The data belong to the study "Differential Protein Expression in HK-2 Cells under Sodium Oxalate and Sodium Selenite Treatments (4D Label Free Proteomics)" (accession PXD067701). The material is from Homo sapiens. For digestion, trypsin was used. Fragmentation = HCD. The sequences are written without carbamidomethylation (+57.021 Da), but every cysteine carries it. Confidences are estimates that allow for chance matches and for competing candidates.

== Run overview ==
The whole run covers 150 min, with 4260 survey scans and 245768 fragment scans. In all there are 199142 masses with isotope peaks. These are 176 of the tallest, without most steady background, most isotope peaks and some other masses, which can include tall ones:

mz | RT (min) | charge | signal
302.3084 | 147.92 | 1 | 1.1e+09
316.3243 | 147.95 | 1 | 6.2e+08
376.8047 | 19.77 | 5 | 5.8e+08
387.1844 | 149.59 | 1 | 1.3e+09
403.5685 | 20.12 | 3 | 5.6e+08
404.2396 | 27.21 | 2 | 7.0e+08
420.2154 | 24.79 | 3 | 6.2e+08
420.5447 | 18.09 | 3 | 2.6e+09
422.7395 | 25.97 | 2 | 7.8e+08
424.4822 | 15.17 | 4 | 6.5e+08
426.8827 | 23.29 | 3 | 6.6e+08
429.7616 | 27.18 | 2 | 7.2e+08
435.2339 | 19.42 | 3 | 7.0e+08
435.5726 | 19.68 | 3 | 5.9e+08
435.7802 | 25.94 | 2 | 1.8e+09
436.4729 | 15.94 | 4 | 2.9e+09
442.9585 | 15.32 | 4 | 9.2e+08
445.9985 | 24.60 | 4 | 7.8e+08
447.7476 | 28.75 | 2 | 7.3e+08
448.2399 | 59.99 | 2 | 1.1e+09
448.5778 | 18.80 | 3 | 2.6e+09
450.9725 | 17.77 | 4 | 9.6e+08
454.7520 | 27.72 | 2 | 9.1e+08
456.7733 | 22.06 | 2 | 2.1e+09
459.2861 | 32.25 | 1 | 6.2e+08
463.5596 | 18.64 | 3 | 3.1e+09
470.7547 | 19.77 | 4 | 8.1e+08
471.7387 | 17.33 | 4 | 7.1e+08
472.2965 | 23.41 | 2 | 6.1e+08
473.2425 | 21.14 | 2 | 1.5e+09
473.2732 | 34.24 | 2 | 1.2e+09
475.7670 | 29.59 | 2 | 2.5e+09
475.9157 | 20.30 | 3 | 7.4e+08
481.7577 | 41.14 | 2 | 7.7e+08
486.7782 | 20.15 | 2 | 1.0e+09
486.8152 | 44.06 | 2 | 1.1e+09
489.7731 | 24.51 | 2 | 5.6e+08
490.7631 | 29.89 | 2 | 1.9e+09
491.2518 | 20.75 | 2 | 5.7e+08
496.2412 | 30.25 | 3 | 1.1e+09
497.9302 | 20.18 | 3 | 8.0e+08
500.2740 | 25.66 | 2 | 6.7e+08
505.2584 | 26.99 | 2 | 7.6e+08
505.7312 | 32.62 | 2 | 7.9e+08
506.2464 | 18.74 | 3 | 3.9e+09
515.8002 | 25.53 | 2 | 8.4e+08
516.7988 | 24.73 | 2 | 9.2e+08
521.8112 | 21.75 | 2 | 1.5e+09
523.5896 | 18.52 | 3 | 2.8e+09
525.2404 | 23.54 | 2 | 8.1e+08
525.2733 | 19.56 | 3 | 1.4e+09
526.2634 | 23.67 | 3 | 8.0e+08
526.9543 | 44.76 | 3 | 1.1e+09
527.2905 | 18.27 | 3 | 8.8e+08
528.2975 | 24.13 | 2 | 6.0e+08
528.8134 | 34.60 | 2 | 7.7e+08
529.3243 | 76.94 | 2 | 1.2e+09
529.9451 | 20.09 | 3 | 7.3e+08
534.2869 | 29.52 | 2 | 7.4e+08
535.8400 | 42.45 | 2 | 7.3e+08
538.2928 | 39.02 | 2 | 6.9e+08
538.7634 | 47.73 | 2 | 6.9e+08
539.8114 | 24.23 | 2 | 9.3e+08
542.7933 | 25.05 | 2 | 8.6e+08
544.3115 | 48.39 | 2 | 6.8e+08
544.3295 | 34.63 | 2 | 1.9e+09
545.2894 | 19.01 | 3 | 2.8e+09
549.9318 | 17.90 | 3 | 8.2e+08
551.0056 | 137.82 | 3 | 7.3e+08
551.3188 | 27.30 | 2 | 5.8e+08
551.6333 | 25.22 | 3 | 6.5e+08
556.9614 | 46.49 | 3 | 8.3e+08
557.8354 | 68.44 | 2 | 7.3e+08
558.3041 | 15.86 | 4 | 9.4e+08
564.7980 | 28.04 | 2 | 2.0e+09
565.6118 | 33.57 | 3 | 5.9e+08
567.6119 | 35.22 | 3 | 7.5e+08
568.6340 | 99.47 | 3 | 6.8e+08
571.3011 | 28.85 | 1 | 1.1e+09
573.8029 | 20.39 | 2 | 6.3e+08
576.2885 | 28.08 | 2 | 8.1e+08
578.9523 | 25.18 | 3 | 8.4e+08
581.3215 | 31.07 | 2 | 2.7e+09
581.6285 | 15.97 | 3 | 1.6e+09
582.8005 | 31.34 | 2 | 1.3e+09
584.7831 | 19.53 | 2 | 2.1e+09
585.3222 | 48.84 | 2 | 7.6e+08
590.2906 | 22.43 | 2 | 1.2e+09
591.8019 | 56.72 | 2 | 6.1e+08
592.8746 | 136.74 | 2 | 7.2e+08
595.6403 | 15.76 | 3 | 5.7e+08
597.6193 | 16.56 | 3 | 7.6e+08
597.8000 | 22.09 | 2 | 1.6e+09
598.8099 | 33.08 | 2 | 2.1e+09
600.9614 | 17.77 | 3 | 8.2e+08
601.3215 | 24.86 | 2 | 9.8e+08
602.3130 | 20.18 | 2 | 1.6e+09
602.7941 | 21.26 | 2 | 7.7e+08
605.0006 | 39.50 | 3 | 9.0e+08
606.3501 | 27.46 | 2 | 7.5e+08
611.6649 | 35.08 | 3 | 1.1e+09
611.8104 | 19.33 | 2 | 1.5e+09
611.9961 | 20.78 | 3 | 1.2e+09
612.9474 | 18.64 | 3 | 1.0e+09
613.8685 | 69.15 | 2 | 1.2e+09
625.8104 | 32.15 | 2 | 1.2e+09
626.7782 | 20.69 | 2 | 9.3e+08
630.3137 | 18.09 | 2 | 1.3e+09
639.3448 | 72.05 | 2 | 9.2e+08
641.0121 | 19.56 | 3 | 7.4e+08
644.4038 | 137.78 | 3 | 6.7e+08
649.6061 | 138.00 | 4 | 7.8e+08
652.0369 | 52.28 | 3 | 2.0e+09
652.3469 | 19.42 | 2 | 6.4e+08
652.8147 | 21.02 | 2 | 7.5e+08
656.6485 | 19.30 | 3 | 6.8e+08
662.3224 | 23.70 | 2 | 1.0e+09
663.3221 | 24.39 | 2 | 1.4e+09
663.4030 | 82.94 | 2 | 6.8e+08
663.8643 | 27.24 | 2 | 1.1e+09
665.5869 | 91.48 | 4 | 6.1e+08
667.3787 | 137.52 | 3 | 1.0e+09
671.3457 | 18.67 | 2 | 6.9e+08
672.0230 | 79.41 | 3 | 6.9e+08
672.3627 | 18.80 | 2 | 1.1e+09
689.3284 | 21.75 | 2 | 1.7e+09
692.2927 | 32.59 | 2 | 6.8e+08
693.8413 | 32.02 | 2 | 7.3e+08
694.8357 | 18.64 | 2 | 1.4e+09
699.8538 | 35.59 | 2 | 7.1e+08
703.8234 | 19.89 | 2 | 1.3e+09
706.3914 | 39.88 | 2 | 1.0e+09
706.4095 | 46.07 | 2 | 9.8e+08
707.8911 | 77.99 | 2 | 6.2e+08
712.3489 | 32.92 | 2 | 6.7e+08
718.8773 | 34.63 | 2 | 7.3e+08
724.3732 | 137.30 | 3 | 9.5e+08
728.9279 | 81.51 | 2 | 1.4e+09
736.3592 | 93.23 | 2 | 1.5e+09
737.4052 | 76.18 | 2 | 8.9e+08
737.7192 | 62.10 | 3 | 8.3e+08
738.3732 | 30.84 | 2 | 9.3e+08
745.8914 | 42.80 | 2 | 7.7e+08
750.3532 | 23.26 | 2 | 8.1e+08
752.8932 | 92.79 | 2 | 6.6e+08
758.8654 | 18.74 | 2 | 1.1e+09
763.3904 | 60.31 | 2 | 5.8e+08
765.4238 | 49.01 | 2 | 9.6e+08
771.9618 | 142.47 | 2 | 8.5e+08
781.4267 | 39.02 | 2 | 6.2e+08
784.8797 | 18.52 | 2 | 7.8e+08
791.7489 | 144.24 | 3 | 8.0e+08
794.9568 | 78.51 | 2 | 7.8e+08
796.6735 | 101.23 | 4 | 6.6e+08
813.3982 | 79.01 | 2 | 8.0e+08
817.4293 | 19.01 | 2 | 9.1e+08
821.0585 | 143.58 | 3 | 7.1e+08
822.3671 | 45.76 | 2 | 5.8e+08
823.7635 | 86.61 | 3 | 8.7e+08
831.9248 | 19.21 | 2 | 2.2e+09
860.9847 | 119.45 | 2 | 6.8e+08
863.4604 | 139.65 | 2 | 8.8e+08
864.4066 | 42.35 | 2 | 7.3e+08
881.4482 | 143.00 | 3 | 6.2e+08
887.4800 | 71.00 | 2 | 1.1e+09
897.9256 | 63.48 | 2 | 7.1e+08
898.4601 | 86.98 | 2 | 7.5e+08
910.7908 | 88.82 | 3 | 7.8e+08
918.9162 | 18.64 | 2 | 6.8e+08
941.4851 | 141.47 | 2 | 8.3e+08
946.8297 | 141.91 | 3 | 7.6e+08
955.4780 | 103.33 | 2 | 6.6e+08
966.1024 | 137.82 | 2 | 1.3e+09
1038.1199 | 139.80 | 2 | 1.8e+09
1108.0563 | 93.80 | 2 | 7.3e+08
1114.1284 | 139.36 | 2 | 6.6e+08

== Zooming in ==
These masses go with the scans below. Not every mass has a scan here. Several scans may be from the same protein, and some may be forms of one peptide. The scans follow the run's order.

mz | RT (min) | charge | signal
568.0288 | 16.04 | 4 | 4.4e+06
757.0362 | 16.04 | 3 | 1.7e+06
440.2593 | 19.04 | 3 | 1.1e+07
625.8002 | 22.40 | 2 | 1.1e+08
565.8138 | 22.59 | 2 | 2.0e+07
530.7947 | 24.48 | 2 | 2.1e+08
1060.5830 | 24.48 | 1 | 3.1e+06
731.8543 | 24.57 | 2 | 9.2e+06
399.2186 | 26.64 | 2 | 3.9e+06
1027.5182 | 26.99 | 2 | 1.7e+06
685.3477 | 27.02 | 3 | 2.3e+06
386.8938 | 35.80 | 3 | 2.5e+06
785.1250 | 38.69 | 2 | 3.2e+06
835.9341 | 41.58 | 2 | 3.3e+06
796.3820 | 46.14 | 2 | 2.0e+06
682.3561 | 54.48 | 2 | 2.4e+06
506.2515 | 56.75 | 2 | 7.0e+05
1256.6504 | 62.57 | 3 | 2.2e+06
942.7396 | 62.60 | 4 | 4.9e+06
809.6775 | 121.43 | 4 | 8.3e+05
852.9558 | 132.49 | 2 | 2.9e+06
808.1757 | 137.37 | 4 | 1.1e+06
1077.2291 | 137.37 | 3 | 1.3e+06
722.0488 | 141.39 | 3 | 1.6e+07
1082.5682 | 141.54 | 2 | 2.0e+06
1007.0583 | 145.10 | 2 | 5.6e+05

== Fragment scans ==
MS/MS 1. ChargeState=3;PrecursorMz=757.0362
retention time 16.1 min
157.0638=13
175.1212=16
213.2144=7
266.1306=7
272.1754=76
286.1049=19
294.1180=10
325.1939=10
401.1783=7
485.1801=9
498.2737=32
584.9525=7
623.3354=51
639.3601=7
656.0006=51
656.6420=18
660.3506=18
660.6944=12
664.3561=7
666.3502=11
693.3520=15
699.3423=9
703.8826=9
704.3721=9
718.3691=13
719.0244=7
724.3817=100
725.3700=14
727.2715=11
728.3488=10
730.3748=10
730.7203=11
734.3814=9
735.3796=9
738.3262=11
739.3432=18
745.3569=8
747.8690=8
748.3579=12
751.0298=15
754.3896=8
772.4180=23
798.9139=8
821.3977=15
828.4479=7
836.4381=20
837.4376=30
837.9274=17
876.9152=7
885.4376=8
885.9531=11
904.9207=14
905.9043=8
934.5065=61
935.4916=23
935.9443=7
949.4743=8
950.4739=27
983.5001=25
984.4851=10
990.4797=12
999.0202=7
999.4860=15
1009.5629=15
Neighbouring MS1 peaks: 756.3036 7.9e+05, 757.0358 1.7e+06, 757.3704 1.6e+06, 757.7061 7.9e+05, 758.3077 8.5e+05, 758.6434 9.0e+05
Suggested sequence: SSEPVQHEESIRKPS[+79.9663]PEPR (prob. 0.95)
Protein: Tight junction protein 2 (TJP2, Q9UDY2)
Ion assignments:
175.12,y1+ +R
272.18,y2+ +P
498.27,y4+ +PE
821.40,y13++
885.44,y14++ +Q
983.50,y16++ +PV
656.00,y16+++
754.39,b13++
664.36,y6-H3PO4+
639.36,y11-H3PO4++
703.88,y12-H3PO4++
772.42,y13-H3PO4++
836.44,y14-H3PO4++
876.92,y14-NH3++
934.51,y16-H3PO4++
999.02,y17-H3PO4++
157.06,b2-H2O+
286.10,b3-H2O+
885.95,b16-H3PO4++
950.47,b17-H3PO4++
724.38,parent-H3PO4+++
751.03,parent-H2O+++
325.19,int. PVQ

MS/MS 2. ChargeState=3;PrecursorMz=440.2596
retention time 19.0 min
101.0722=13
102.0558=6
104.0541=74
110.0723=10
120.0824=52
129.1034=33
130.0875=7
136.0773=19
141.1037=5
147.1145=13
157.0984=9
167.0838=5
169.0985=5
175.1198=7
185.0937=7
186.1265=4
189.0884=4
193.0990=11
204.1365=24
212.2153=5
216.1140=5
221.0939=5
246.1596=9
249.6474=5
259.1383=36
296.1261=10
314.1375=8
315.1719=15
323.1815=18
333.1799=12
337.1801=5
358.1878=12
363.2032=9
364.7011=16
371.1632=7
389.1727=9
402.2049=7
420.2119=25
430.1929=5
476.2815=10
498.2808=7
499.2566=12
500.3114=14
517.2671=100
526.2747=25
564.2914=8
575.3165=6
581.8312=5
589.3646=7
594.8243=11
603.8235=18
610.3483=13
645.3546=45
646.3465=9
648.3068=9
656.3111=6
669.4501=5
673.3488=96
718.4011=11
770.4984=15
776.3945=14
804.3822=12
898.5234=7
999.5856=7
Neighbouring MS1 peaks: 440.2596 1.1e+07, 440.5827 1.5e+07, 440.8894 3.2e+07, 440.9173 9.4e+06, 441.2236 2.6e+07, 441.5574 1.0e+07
Suggested sequence: VGYTQTLRPGVK (prob. 0.90)
Protein: Non-selective voltage-gated ion channel VDAC2 (VDAC2, P45880)
Ion assignments:
147.11,y1+ +K
669.45,y6+
770.50,y7+ +T
999.59,y9+ +TQ
500.31,y9++
581.83,y10++ +Y
610.35,y11++ +G
157.10,b2+ +VG
130.09,y1-NH3+
129.10,a2+
101.07,imm(Q)
136.08,imm(Y)

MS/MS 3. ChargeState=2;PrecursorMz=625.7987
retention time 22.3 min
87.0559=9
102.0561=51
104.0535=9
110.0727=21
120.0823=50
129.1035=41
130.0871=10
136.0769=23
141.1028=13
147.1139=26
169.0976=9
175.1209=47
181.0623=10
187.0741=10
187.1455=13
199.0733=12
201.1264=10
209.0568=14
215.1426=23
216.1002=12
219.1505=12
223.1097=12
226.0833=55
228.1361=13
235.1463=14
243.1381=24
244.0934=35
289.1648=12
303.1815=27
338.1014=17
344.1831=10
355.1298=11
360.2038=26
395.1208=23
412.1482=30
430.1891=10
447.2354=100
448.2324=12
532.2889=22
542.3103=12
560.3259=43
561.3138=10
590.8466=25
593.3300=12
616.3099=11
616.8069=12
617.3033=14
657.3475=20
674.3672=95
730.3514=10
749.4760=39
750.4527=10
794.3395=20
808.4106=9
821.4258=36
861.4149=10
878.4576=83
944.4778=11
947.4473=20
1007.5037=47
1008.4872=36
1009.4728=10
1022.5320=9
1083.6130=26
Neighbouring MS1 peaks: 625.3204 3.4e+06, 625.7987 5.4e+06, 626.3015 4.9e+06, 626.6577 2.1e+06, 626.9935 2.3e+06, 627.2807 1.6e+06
Suggested sequence: no peptide assigned

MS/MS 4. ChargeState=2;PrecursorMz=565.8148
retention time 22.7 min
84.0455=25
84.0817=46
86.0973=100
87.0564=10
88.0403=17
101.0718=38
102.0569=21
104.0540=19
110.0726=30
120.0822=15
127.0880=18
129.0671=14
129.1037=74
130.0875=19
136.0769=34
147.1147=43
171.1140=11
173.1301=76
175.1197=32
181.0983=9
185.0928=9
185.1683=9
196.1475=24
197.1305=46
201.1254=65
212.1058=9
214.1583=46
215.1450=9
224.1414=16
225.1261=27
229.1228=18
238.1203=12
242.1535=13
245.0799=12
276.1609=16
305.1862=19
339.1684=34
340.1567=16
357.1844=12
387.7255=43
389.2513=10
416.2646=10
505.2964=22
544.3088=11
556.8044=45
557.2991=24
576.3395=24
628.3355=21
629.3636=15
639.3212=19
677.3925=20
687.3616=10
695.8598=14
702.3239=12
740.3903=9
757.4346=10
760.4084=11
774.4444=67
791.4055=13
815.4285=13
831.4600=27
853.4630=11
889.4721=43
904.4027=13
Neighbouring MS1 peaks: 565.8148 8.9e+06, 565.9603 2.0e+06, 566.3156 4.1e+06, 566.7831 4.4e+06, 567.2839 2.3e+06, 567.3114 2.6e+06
Suggested sequence: QLDPTASISAK (prob. 0.99)
Protein: Non-selective voltage-gated ion channel VDAC2 (VDAC2, P45880)
Ion assignments:
147.11,y1+ +K
305.19,y3+ +SA
505.30,y5+ +SI
576.34,y6+ +A
677.39,y7+ +T
774.44,y8+ +P
387.73,y8++
889.47,y9+ +D
242.15,b2+ +QL
357.18,b3+ +D
129.10,y1-H2O+
130.09,y1-NH3+
201.13,y2-NH3+
224.14,b2-H2O+
225.13,b2-NH3+
339.17,b3-H2O+
340.16,b3-NH3+
101.07,a1+
214.16,a2+
556.80,parent-H2O++
557.30,parent-NH3++
229.12,int. LD
84.05,imm(Q-NH3)
84.08,imm(K-NH3)
86.10,imm(L/I)
88.04,imm(D)

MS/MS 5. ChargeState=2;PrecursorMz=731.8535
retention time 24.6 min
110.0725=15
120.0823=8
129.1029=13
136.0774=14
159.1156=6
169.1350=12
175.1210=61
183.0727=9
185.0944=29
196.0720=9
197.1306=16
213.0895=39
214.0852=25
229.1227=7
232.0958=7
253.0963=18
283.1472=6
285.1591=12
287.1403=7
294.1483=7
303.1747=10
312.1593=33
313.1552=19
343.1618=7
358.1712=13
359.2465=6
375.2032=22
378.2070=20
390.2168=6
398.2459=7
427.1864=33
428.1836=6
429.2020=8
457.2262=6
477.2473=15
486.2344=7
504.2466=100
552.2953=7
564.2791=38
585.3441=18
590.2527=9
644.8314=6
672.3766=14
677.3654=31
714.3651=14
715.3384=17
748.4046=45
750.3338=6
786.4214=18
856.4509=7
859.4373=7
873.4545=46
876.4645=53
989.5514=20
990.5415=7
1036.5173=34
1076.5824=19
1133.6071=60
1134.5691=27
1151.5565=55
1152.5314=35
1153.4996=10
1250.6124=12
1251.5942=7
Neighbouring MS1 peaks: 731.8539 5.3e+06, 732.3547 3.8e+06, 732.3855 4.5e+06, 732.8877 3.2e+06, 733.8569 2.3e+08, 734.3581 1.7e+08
Suggested sequence: DPVDYSNSPEALR (prob. 0.99)
Protein: Very long chain fatty acid elongase 1 (ELOVL1, Q9BW60)
Ion assignments:
175.12,y1+ +R
359.25,y3+ +AL
585.34,y5+ +PE
672.38,y6+ +S
786.42,y7+ +N
873.45,y8+ +S
1036.52,y9+ +Y
1151.56,y10+ +D
1250.61,y11+ +V
213.09,b2+ +DP
312.16,b3+ +V
427.19,b4+ +D
590.25,b5+ +Y
294.15,b3-H2O+
185.09,a2+
428.18,int. NSPE
136.08,imm(Y)

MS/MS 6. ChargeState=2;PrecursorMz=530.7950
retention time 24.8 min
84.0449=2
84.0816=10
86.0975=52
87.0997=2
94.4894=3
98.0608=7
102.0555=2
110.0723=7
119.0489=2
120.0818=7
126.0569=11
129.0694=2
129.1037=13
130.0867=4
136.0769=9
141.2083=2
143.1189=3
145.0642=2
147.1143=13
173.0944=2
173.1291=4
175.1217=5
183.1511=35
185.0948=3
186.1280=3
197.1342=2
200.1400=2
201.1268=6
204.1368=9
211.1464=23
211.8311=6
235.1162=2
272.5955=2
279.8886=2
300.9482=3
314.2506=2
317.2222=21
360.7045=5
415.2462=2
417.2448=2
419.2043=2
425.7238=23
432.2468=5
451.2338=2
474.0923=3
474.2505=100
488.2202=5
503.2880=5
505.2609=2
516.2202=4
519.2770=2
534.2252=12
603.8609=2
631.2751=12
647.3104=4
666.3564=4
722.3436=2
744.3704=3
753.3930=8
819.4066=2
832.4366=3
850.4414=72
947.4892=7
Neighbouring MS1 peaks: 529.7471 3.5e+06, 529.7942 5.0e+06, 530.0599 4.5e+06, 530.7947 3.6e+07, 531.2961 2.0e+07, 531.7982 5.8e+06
Suggested sequence: IPPSYADLGK (prob. 0.99)
Protein: Non-selective voltage-gated ion channel VDAC2 (VDAC2, P45880)
Ion assignments:
147.11,y1+ +K
204.14,y2+ +G
317.22,y3+ +L
432.25,y4+ +D
503.29,y5+ +A
666.36,y6+ +Y
753.39,y7+ +S
850.44,y8+ +P
425.72,y8++
947.49,y9+ +P
474.25,y9++
211.15,b2+ +IP
744.37,b7+
129.10,y1-H2O+
130.09,y1-NH3+
832.44,y8-H2O+
183.15,a2+
185.09,int. PS
534.23,int. PSYAD
631.28,int. PPSYAD
647.31,int. PSYADL
84.08,imm(K-NH3)
86.10,imm(L/I)
136.08,imm(Y)
87.10,imm(L/I) isotope

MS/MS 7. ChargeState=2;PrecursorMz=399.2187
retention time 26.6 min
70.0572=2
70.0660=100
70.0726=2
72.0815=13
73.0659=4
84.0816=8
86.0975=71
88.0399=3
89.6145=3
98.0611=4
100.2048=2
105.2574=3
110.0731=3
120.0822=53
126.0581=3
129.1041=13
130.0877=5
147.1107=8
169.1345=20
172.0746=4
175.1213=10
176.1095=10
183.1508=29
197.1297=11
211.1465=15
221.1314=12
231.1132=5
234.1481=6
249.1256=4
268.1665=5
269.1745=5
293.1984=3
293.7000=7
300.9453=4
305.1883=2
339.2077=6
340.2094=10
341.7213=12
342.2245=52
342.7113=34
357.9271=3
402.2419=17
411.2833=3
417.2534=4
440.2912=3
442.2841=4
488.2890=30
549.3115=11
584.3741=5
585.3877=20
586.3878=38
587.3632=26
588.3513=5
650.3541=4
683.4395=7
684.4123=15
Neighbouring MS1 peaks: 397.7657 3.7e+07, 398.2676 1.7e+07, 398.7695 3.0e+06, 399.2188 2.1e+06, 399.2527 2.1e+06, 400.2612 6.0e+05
Suggested sequence: FTFPASK (prob. 0.80)
Protein: Afadin (AFDN, P55196), if the peptide is right
Ion assignments:
147.11,y1+ +K
234.15,y2+ +S
305.19,y3+ +A
402.24,y4+ +P
549.31,y5+ +F
650.35,y6+ +T
249.13,b2+ +FT
129.10,y1-H2O+
130.09,y1-NH3+
231.11,b2-H2O+
221.13,a2+
70.07,imm(P)
84.08,imm(K-NH3)
120.08,imm(F)

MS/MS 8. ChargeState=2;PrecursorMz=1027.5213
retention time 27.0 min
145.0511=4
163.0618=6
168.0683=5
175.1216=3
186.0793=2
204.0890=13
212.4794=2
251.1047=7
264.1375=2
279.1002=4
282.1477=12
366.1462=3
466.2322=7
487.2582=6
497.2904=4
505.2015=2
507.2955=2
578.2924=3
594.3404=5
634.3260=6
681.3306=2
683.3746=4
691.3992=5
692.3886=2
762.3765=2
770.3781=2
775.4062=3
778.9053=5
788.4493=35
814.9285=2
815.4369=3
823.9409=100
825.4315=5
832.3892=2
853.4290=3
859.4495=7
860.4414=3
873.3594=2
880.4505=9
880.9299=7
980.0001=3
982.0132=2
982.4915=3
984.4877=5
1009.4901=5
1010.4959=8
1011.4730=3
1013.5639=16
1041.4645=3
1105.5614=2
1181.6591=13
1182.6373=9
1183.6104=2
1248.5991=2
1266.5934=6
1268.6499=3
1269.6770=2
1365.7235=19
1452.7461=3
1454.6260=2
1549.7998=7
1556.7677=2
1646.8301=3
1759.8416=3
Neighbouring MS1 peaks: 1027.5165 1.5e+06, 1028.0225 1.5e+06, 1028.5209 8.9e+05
Suggested sequence: DYEPPSPSPAPGAPPPPPQR (prob. 0.99)
Protein: Afadin (AFDN, P55196)
Ion assignments:
175.12,y1+ +R
497.29,y4+ +PPQ
594.34,y5+ +P
691.40,y6+ +P
788.45,y7+ +P
1013.56,y10+ +PGA
1181.66,y12+ +PA
1268.65,y13+ +S
1365.72,y14+ +P
683.37,y14++
1452.75,y15+ +S
1549.80,y16+ +P
775.41,y16++
823.94,y17++ +P
279.10,b2+ +DY
505.20,b4+ +EP
873.36,b8+
1041.46,b10+ +PA
1266.59,b13+ +PGA
814.93,y17-H2O++
815.44,y17-NH3++
251.10,a2+
264.14,int. PPS-H2O
282.15,int. PPS
466.23,int. PPSPS

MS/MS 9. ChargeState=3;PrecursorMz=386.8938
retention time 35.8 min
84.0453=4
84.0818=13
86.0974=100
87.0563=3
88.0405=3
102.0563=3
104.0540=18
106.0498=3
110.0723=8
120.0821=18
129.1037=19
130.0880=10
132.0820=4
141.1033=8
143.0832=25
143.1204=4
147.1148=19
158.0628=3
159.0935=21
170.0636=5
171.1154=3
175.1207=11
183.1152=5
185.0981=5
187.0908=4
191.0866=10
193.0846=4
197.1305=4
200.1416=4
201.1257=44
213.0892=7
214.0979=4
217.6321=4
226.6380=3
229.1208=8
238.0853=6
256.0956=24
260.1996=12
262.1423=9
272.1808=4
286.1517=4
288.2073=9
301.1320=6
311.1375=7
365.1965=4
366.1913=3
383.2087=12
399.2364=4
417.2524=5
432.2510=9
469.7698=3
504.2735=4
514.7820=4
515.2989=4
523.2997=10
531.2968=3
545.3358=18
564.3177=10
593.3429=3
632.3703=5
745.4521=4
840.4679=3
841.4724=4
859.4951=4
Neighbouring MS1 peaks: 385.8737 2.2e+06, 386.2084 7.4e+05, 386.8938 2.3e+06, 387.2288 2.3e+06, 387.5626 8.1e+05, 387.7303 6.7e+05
Suggested sequence: IWNIKDELK (prob. 0.95)
Protein: Poly [ADP-ribose] polymerase 1 (PARP1, P09874)
Ion assignments:
147.11,y1+ +K
260.20,y2+ +L
504.27,y4+ +DE
632.37,y5+ +K
745.45,y6+ +I
859.50,y7+ +N
523.30,y8++ +W
129.10,y1-H2O+
130.09,y1-NH3+
514.78,y8-NH3++
272.18,a2+
84.05,imm(E-H2O)
84.08,imm(K-NH3)
86.10,imm(L/I)
87.06,imm(N)
88.04,imm(D)
102.06,imm(E)
159.09,imm(W)

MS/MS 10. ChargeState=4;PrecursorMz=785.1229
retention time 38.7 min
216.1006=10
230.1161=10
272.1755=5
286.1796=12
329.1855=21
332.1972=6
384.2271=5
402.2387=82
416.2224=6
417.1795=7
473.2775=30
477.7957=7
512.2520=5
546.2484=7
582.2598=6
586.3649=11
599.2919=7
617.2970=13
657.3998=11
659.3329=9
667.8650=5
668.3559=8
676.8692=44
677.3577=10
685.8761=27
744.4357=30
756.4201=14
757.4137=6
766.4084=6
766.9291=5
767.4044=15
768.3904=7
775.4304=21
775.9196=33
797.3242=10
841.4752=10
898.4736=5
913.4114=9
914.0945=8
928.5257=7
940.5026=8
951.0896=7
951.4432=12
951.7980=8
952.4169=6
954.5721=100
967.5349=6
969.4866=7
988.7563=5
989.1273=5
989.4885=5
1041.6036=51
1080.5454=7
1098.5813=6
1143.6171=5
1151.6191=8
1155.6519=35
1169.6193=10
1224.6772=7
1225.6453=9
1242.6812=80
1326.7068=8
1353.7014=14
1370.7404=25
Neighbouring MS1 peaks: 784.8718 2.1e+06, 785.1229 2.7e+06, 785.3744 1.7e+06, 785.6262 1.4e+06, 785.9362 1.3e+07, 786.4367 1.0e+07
Suggested sequence: TALLESDEHTCPTCHQNDVSPDALIANK picked at isotope +1 (prob. 0.30); or TALLESDEHTCPTCHQN[+0.9840]DVSPDALIANK (prob. 0.15)
Protein: E3 ubiquitin-protein ligase RBBP6 (RBBP6, Q7Z6E9), if the peptide is right
Ion assignments for the first candidate:
332.20,y3+ +ANK
744.44,y7+
928.53,y9+ +SP
913.41,y24+++
286.18,b3+ +TAL

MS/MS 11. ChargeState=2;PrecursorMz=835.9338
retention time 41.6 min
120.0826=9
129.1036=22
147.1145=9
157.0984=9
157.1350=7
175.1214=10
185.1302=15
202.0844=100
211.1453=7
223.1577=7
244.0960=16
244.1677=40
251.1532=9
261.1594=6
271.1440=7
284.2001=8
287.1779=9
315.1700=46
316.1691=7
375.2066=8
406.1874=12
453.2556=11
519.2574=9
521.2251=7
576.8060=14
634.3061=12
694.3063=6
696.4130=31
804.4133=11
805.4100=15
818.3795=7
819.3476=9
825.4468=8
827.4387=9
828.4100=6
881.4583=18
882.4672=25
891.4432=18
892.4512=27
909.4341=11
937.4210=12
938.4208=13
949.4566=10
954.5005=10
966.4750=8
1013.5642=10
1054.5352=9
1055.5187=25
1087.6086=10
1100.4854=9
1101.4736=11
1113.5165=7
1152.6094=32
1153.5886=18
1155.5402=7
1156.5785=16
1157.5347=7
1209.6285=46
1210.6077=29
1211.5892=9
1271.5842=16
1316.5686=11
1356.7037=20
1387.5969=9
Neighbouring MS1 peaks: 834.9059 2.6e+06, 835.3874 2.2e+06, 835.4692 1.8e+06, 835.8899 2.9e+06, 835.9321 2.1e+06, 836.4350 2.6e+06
Suggested sequence: SNIFGPTEEPQNIPK (prob. 0.99)
Protein: Jupiter microtubule associated homolog 2 (JPT2, Q9H910)
Ion assignments:
147.11,y1+ +K
244.17,y2+ +P
696.41,y6+
825.45,y7+ +E
954.50,y8+ +E
1152.61,y10+ +PT
576.81,y10++
1209.63,y11+ +G
1356.70,y12+ +F
202.08,b2+ +SN
315.17,b3+ +I
519.26,b5+ +FG
129.10,y1-H2O+
828.41,b8-H2O+
287.18,a3+
211.15,int. IP
375.21,int. NIF
120.08,imm(F)

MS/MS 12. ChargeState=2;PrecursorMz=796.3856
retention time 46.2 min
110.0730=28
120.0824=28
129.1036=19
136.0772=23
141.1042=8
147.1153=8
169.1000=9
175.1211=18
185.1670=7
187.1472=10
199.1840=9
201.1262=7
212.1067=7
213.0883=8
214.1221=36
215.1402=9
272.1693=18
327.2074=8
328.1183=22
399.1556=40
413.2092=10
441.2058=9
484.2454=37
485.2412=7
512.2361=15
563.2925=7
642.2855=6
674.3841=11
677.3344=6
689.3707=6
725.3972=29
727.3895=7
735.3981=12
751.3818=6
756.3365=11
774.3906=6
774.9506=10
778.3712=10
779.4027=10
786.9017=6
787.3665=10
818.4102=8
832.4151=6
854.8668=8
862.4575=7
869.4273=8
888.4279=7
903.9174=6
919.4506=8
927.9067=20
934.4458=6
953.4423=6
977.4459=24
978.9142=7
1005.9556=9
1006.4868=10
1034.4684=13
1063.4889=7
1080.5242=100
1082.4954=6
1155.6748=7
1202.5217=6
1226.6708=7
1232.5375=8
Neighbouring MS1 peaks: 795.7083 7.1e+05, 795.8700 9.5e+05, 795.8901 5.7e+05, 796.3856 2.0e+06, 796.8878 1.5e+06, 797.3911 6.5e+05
Suggested sequence: APDDIPNINSTCFK (prob. 0.99)
Protein: Afadin (AFDN, P55196)
Ion assignments:
147.12,y1+ +K
642.29,y5+
756.34,y6+ +N
869.43,y7+ +I
1080.52,y9+ +PN
169.10,b2+ +AP
399.16,b4+ +DD
512.24,b5+ +I
129.10,y1-H2O+
1063.49,y9-NH3+
818.41,b8-H2O+
141.10,a2+
484.25,a5+
787.37,parent-H2O++
328.12,int. PDD
441.21,int. PDDI
120.08,imm(F)

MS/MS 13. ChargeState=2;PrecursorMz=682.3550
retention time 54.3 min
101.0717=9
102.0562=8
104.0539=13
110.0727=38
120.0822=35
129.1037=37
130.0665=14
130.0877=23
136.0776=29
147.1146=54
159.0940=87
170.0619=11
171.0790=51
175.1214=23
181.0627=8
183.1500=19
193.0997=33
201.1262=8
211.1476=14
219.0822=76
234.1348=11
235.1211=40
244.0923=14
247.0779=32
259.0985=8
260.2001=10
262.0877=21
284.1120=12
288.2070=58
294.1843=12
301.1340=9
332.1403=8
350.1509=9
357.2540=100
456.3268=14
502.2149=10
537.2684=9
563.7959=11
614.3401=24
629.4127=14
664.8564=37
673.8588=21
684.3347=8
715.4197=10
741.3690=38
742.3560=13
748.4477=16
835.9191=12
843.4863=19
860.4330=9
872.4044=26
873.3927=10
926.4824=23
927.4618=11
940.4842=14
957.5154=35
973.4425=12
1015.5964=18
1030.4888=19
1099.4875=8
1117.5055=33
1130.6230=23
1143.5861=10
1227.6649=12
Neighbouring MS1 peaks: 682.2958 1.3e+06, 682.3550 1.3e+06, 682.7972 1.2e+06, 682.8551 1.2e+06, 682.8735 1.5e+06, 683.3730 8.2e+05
Suggested sequence: GYWNQQMVPIK (prob. 0.99)
Protein: Transcription elongation factor SPT5 (SUPT5H, O00267)
Ion assignments:
147.11,y1+ +K
260.20,y2+ +I
357.25,y3+ +P
456.33,y4+ +V
294.18,y5++ +M
715.42,y6+ +Q
843.49,y7+ +Q
957.52,y8+ +N
1143.59,y9+ +W
129.10,y1-H2O+
130.09,y1-NH3+
940.48,y8-NH3+
563.80,y9-NH3++
193.10,a2+
502.21,int. NQQM
101.07,imm(Q)
104.05,imm(M)
136.08,imm(Y)
159.09,imm(W)

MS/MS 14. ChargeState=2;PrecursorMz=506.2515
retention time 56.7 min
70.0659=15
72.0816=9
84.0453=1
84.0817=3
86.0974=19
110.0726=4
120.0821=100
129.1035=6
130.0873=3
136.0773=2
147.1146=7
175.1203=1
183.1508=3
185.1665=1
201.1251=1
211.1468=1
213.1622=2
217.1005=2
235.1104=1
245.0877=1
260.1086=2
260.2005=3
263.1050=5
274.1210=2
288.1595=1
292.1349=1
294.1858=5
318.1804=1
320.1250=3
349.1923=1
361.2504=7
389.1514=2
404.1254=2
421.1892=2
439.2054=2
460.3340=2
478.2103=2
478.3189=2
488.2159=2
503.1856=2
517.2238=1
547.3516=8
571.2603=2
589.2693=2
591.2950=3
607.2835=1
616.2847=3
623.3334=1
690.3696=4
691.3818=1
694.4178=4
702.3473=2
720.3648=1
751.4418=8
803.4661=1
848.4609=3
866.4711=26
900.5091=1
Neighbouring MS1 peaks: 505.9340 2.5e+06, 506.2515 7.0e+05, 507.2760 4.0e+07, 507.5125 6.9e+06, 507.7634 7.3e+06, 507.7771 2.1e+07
Suggested sequence: unknown

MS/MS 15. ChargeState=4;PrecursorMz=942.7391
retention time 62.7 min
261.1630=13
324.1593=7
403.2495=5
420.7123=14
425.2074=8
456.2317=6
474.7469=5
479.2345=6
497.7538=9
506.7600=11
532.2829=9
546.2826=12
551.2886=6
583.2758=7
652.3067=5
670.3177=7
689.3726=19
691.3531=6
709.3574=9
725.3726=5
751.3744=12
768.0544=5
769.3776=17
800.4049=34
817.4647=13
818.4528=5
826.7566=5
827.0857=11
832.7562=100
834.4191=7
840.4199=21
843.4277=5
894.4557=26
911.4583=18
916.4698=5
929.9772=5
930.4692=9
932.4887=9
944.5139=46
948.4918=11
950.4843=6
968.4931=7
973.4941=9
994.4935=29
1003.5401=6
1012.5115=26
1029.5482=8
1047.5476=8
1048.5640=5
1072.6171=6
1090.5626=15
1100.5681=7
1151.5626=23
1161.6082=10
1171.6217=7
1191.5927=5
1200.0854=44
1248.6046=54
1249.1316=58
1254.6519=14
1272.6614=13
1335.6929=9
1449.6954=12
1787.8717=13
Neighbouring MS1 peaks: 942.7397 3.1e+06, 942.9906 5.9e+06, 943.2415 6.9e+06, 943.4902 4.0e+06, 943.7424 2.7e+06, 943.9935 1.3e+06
Suggested sequence: IFPPETSASVAATPPPSTASAPAAVNSSASADKPLSNMK (prob. 0.99)
Protein: Poly [ADP-ribose] polymerase 1 (PARP1, P09874)
Ion assignments:
479.23,y4+
689.37,y6+ +PL
817.46,y7+ +K
932.49,y8+ +D
1003.54,y9+ +A
1090.56,y10+ +S
1161.61,y11+ +A
1248.60,y12+ +S
1449.70,y14+ +NS
1787.87,y18+
894.46,y18++
929.98,y19++ +A
973.49,y20++ +S
1151.56,y24++
768.05,y24+++
1200.09,y25++ +P
800.40,y25+++
832.76,y26+++ +P
261.16,b2+ +IF
843.43,b8+
930.47,b9+ +S
1029.55,b10+ +V
1100.57,b11+ +A
1171.62,b12+ +A
1272.66,b13+ +T
1191.59,y25-NH3++
1254.65,b13-H2O+
324.16,int. PPE
425.21,int. PPET
551.29,int. PPPSTA
583.28,int. PPETSA

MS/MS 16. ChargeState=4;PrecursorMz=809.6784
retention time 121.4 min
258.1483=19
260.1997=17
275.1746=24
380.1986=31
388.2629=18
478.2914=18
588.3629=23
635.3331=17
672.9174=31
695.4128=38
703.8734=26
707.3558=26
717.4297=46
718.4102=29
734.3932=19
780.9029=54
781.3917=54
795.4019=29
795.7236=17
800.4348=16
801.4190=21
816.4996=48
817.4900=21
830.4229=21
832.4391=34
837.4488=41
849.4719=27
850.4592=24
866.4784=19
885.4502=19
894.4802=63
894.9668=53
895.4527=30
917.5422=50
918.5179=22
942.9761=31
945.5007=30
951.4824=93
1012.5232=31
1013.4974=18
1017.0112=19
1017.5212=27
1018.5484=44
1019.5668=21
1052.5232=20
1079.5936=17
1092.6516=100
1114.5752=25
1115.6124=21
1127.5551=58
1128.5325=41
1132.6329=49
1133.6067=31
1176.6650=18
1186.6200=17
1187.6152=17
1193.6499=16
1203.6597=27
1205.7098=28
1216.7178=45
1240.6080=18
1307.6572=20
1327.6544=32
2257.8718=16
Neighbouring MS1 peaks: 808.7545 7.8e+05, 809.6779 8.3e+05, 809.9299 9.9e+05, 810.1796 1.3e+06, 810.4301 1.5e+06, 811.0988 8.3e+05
Suggested sequence: EIHLQIGQVHEEFINNMANTTVESLIQK (prob. 0.90)
Protein: F-BAR domain only protein 2 (FCHO2, Q0JRZ9)
Ion assignments:
275.17,y2+ +QK
388.26,y3+ +I
588.36,y5+ +SL
717.43,y6+ +E
816.50,y7+ +V
917.54,y8+ +T
1132.63,y10+ +NT
1203.66,y11+ +A
380.20,b3+ +EIH
1018.55,b9+
707.36,b12++ +HEE
780.90,b13++ +F
837.45,b14++ +I
894.48,b15++ +N
951.48,b16++ +N
1017.01,b17++ +M
1052.52,b18++ +A
258.15,y2-NH3+
1115.61,y10-NH3+
1186.62,y11-NH3+
885.45,b15-H2O++
942.98,b16-NH3++
1017.52,b17++ isotope
1187.62,y11-NH3+ isotope

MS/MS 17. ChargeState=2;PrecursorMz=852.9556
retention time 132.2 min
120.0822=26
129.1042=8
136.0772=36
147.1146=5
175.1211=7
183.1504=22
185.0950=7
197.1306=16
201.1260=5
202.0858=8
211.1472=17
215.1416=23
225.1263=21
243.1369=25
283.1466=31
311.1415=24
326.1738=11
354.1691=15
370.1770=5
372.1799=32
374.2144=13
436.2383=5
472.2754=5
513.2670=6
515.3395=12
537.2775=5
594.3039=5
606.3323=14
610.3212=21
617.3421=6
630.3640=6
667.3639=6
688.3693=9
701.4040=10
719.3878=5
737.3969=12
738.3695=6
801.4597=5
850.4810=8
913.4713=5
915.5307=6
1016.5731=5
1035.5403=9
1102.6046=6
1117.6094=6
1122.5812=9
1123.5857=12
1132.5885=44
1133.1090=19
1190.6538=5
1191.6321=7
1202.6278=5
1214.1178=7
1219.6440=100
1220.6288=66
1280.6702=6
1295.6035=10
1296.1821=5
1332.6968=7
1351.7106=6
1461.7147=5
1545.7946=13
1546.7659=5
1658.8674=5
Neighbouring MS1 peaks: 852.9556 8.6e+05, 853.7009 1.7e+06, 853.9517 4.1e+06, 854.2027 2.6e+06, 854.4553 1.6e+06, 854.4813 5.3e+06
Suggested sequence: unassigned

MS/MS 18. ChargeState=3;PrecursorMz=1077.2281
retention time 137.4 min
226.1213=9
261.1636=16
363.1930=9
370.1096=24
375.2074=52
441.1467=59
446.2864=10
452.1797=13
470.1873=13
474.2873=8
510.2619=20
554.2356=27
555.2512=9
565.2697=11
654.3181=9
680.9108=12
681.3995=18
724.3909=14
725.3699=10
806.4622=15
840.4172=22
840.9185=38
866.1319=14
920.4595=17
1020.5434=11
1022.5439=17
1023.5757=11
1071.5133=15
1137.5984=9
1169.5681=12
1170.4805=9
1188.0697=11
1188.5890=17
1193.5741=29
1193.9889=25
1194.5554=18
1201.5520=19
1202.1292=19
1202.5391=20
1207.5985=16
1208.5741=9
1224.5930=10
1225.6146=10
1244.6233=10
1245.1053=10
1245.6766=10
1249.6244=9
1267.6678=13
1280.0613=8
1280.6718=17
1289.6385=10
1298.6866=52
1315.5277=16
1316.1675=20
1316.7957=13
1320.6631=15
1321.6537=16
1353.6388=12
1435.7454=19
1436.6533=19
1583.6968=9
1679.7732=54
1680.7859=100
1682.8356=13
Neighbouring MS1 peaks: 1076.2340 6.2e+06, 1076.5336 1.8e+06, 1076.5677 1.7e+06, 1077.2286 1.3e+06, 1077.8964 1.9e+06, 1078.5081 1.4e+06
Suggested sequence: QAGETIAALTDITNLNHLESDGQITIFTDK (prob. 0.90)
Protein: Alpha-catulin (CTNNAL1, Q9UBT7)
Ion assignments:
363.19,y3+ +TDK
510.26,y4+ +F
724.39,y6+ +TI
1022.54,y9+ +GQI
1137.60,y10+ +D
1224.59,y11+ +S
1353.64,y12+ +E
1188.07,y21++
1244.62,y22++ +L
1071.51,b11+
1207.60,y11-NH3+
725.37,y13-NH3++
470.19,b5-NH3+
654.32,b7-NH3+
1267.67,b13-H2O+
1188.59,b23-NH3++
1245.11,b24-NH3++

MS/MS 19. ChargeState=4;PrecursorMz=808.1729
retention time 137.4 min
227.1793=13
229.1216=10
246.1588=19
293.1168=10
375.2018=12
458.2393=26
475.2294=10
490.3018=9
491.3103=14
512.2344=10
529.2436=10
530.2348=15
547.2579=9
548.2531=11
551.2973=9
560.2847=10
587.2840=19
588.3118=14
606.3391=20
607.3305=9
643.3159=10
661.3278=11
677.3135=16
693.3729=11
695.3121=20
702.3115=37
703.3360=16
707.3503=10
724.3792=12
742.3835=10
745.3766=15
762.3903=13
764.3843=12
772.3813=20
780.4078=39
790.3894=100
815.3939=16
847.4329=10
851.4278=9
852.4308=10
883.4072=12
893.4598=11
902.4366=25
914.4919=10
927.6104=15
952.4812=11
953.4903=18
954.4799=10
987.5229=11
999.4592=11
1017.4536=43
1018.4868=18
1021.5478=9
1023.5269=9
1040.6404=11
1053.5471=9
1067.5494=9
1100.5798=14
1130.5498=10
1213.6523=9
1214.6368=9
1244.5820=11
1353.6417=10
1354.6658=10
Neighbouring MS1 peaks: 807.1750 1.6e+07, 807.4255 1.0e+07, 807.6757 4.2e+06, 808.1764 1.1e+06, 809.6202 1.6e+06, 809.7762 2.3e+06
Suggested sequence: QAGETIAALTDITNLNHLESDGQITIFTDK (prob. 0.60)
Protein: Alpha-catulin (CTNNAL1, Q9UBT7), if the peptide is right
Ion assignments:
724.38,y6+
1353.64,y12+
1023.53,y18++
742.38,b8+
707.35,y6-NH3+
560.28,y10-H2O++

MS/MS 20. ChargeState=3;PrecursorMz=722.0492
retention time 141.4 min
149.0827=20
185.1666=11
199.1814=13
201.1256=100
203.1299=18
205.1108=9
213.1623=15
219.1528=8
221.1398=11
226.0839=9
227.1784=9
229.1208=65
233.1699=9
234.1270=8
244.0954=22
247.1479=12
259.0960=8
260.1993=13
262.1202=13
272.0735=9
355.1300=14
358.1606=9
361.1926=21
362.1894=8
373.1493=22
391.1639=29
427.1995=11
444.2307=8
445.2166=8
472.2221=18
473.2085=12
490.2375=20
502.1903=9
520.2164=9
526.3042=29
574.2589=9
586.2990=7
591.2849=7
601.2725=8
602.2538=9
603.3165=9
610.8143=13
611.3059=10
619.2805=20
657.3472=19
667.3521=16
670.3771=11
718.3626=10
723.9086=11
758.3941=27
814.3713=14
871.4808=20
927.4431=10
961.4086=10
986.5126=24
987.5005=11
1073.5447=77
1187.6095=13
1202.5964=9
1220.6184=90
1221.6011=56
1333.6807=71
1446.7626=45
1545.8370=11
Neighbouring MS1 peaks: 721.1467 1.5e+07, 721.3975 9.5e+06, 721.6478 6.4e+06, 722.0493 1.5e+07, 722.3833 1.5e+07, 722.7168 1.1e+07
Suggested sequence: VEENFVILFSDLTMHELK (prob. 0.99)
Protein: Transcription elongation factor SPT5 (SUPT5H, O00267)
Ion assignments:
260.20,y2+ +LK
526.30,y4+ +HE
657.35,y5+ +M
758.39,y6+ +T
871.48,y7+ +L
986.51,y8+ +D
1073.54,y9+ +S
1220.62,y10+ +F
610.81,y10++
1333.68,y11+ +L
667.35,y11++
1446.76,y12+ +I
1545.84,y13+ +V
229.12,b2+ +VE
358.16,b3+ +E
619.28,b5+ +NF
1202.60,y10-H2O+
601.27,b5-H2O+
602.25,b5-NH3+
201.13,a2+
591.28,a5+
185.17,int. VI-CO
199.18,int. IL-CO
213.16,int. VI
219.15,int. FV-CO
226.08,int. EN-H2O
227.18,int. IL
234.13,int. NF-CO
244.10,int. EN
247.15,int. FV
259.10,int. EE
262.12,int. NF
361.19,int. NFV
391.16,int. ENF
490.24,int. ENFV

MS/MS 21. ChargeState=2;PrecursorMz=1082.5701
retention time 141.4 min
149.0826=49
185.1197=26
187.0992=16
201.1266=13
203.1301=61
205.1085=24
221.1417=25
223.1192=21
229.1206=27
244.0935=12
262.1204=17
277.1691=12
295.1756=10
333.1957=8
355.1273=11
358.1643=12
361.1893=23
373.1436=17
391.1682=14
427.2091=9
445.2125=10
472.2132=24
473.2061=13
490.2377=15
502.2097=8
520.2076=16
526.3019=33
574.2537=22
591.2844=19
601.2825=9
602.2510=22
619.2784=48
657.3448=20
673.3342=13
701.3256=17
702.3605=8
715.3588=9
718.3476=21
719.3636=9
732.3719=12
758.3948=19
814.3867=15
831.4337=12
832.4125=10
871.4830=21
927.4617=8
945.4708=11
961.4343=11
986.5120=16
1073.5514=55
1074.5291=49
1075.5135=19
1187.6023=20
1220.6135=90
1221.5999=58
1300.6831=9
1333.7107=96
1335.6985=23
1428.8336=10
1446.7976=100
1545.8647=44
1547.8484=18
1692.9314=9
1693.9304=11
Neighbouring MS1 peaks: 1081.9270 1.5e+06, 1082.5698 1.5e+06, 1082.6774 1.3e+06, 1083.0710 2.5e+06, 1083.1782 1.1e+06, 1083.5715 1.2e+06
Same neutral mass as scan 20, at another charge and at about the same time. Shared peaks include scan 20's b5+, y4+, y5+, y6+, y7+, y8+, y10+ and y13+.
Suggested sequence: VEENFVILFSDLTMHELK (prob. 0.99)
Protein: Transcription elongation factor SPT5 (SUPT5H, O00267)
Ion assignments:
526.30,y4+
657.34,y5+ +M
758.39,y6+ +T
871.48,y7+ +L
986.51,y8+ +D
1220.61,y10+ +FS
1333.71,y11+ +L
1446.80,y12+ +I
1545.86,y13+ +V
1692.93,y14+ +F
229.12,b2+ +VE
358.16,b3+ +E
472.21,b4+ +N
619.28,b5+ +F
718.35,b6+ +V
831.43,b7+ +I
602.25,b5-NH3+
701.33,b6-NH3+
201.13,a2+
591.28,a5+
1073.55,parent-H2O++
361.19,int. NFV
391.17,int. ENF
490.24,int. ENFV
520.21,int. EENF
1693.93,y14+ isotope

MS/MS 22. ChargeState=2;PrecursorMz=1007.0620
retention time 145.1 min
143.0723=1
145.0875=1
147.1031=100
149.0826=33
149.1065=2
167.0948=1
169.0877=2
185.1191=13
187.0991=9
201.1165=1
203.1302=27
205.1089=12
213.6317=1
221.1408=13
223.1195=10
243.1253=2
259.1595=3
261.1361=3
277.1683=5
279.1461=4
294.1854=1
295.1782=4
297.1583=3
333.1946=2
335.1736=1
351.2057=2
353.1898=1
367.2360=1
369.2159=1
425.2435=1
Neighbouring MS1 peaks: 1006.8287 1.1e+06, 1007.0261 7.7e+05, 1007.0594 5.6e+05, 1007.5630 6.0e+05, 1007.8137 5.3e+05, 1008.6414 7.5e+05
Suggested sequence: ITLDAQDVLAHLVQMAFK (prob. 0.60)
Protein: Afadin (AFDN, P55196), if the peptide is right
Ion assignments:
294.19,y2+ +FK
425.24,b4-H2O+

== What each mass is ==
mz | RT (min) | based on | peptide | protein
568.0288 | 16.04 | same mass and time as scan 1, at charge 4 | SSEPVQHEESIRKPS[+79.9663]PEPR | TJP2
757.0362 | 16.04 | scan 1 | SSEPVQHEESIRKPS[+79.9663]PEPR | TJP2
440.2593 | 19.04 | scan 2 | VGYTQTLRPGVK | VDAC2
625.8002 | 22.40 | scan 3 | not assigned | -
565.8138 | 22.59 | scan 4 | QLDPTASISAK | VDAC2
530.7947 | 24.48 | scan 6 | IPPSYADLGK | VDAC2
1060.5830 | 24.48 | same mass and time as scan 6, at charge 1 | IPPSYADLGK | VDAC2
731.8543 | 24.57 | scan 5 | DPVDYSNSPEALR | ELOVL1
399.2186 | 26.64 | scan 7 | FTFPASK (uncertain) | AFDN, if the peptide is right
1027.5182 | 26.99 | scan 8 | DYEPPSPSPAPGAPPPPPQR | AFDN
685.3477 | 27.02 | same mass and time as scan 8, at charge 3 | DYEPPSPSPAPGAPPPPPQR | AFDN
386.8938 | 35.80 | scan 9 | IWNIKDELK | PARP1
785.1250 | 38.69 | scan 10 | TALLESDEHTCPTCHQNDVSPDALIANK picked at isotope +1 (only a guess) | RBBP6, if the peptide is right
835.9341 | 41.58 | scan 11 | SNIFGPTEEPQNIPK | JPT2
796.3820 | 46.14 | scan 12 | APDDIPNINSTCFK | AFDN
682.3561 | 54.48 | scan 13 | GYWNQQMVPIK | SUPT5H
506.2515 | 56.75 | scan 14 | not assigned | -
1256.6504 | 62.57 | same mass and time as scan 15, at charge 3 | IFPPETSASVAATPPPSTASAPAAVNSSASADKPLSNMK | PARP1
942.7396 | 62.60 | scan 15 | IFPPETSASVAATPPPSTASAPAAVNSSASADKPLSNMK | PARP1
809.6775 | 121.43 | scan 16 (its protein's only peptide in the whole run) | EIHLQIGQVHEEFINNMANTTVESLIQK | FCHO2 (rests on one peptide)
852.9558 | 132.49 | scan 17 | not assigned | -
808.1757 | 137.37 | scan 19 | QAGETIAALTDITNLNHLESDGQITIFTDK (uncertain) | CTNNAL1, if the peptide is right
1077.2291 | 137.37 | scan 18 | QAGETIAALTDITNLNHLESDGQITIFTDK | CTNNAL1
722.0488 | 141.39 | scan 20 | VEENFVILFSDLTMHELK | SUPT5H
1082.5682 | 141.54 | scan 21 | VEENFVILFSDLTMHELK | SUPT5H
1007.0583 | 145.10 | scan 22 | ITLDAQDVLAHLVQMAFK (uncertain) | AFDN, if the peptide is right

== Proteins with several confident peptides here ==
- Scans 2, 4 and 6: 3 peptides of Non-selective voltage-gated ion channel VDAC2 (VDAC2, P45880). These scans cover residues 14-23, 237-247 and 256-267 of its 294 residues.
- Scans 8 and 12: 2 peptides of Afadin (AFDN, P55196). These scans cover residues 859-872 and 1691-1710 of its 1824 residues. Scans 7 and 22 may belong here too.
- Scans 9 and 15: 2 peptides of Poly [ADP-ribose] polymerase 1 (PARP1, P09874). These scans cover residues 245-253 and 356-394 of its 1014 residues.
- Scans 13, 20 and 21: 2 peptides of Transcription elongation factor SPT5 (SUPT5H, O00267). These scans cover residues 248-258 and 495-512 of its 1087 residues.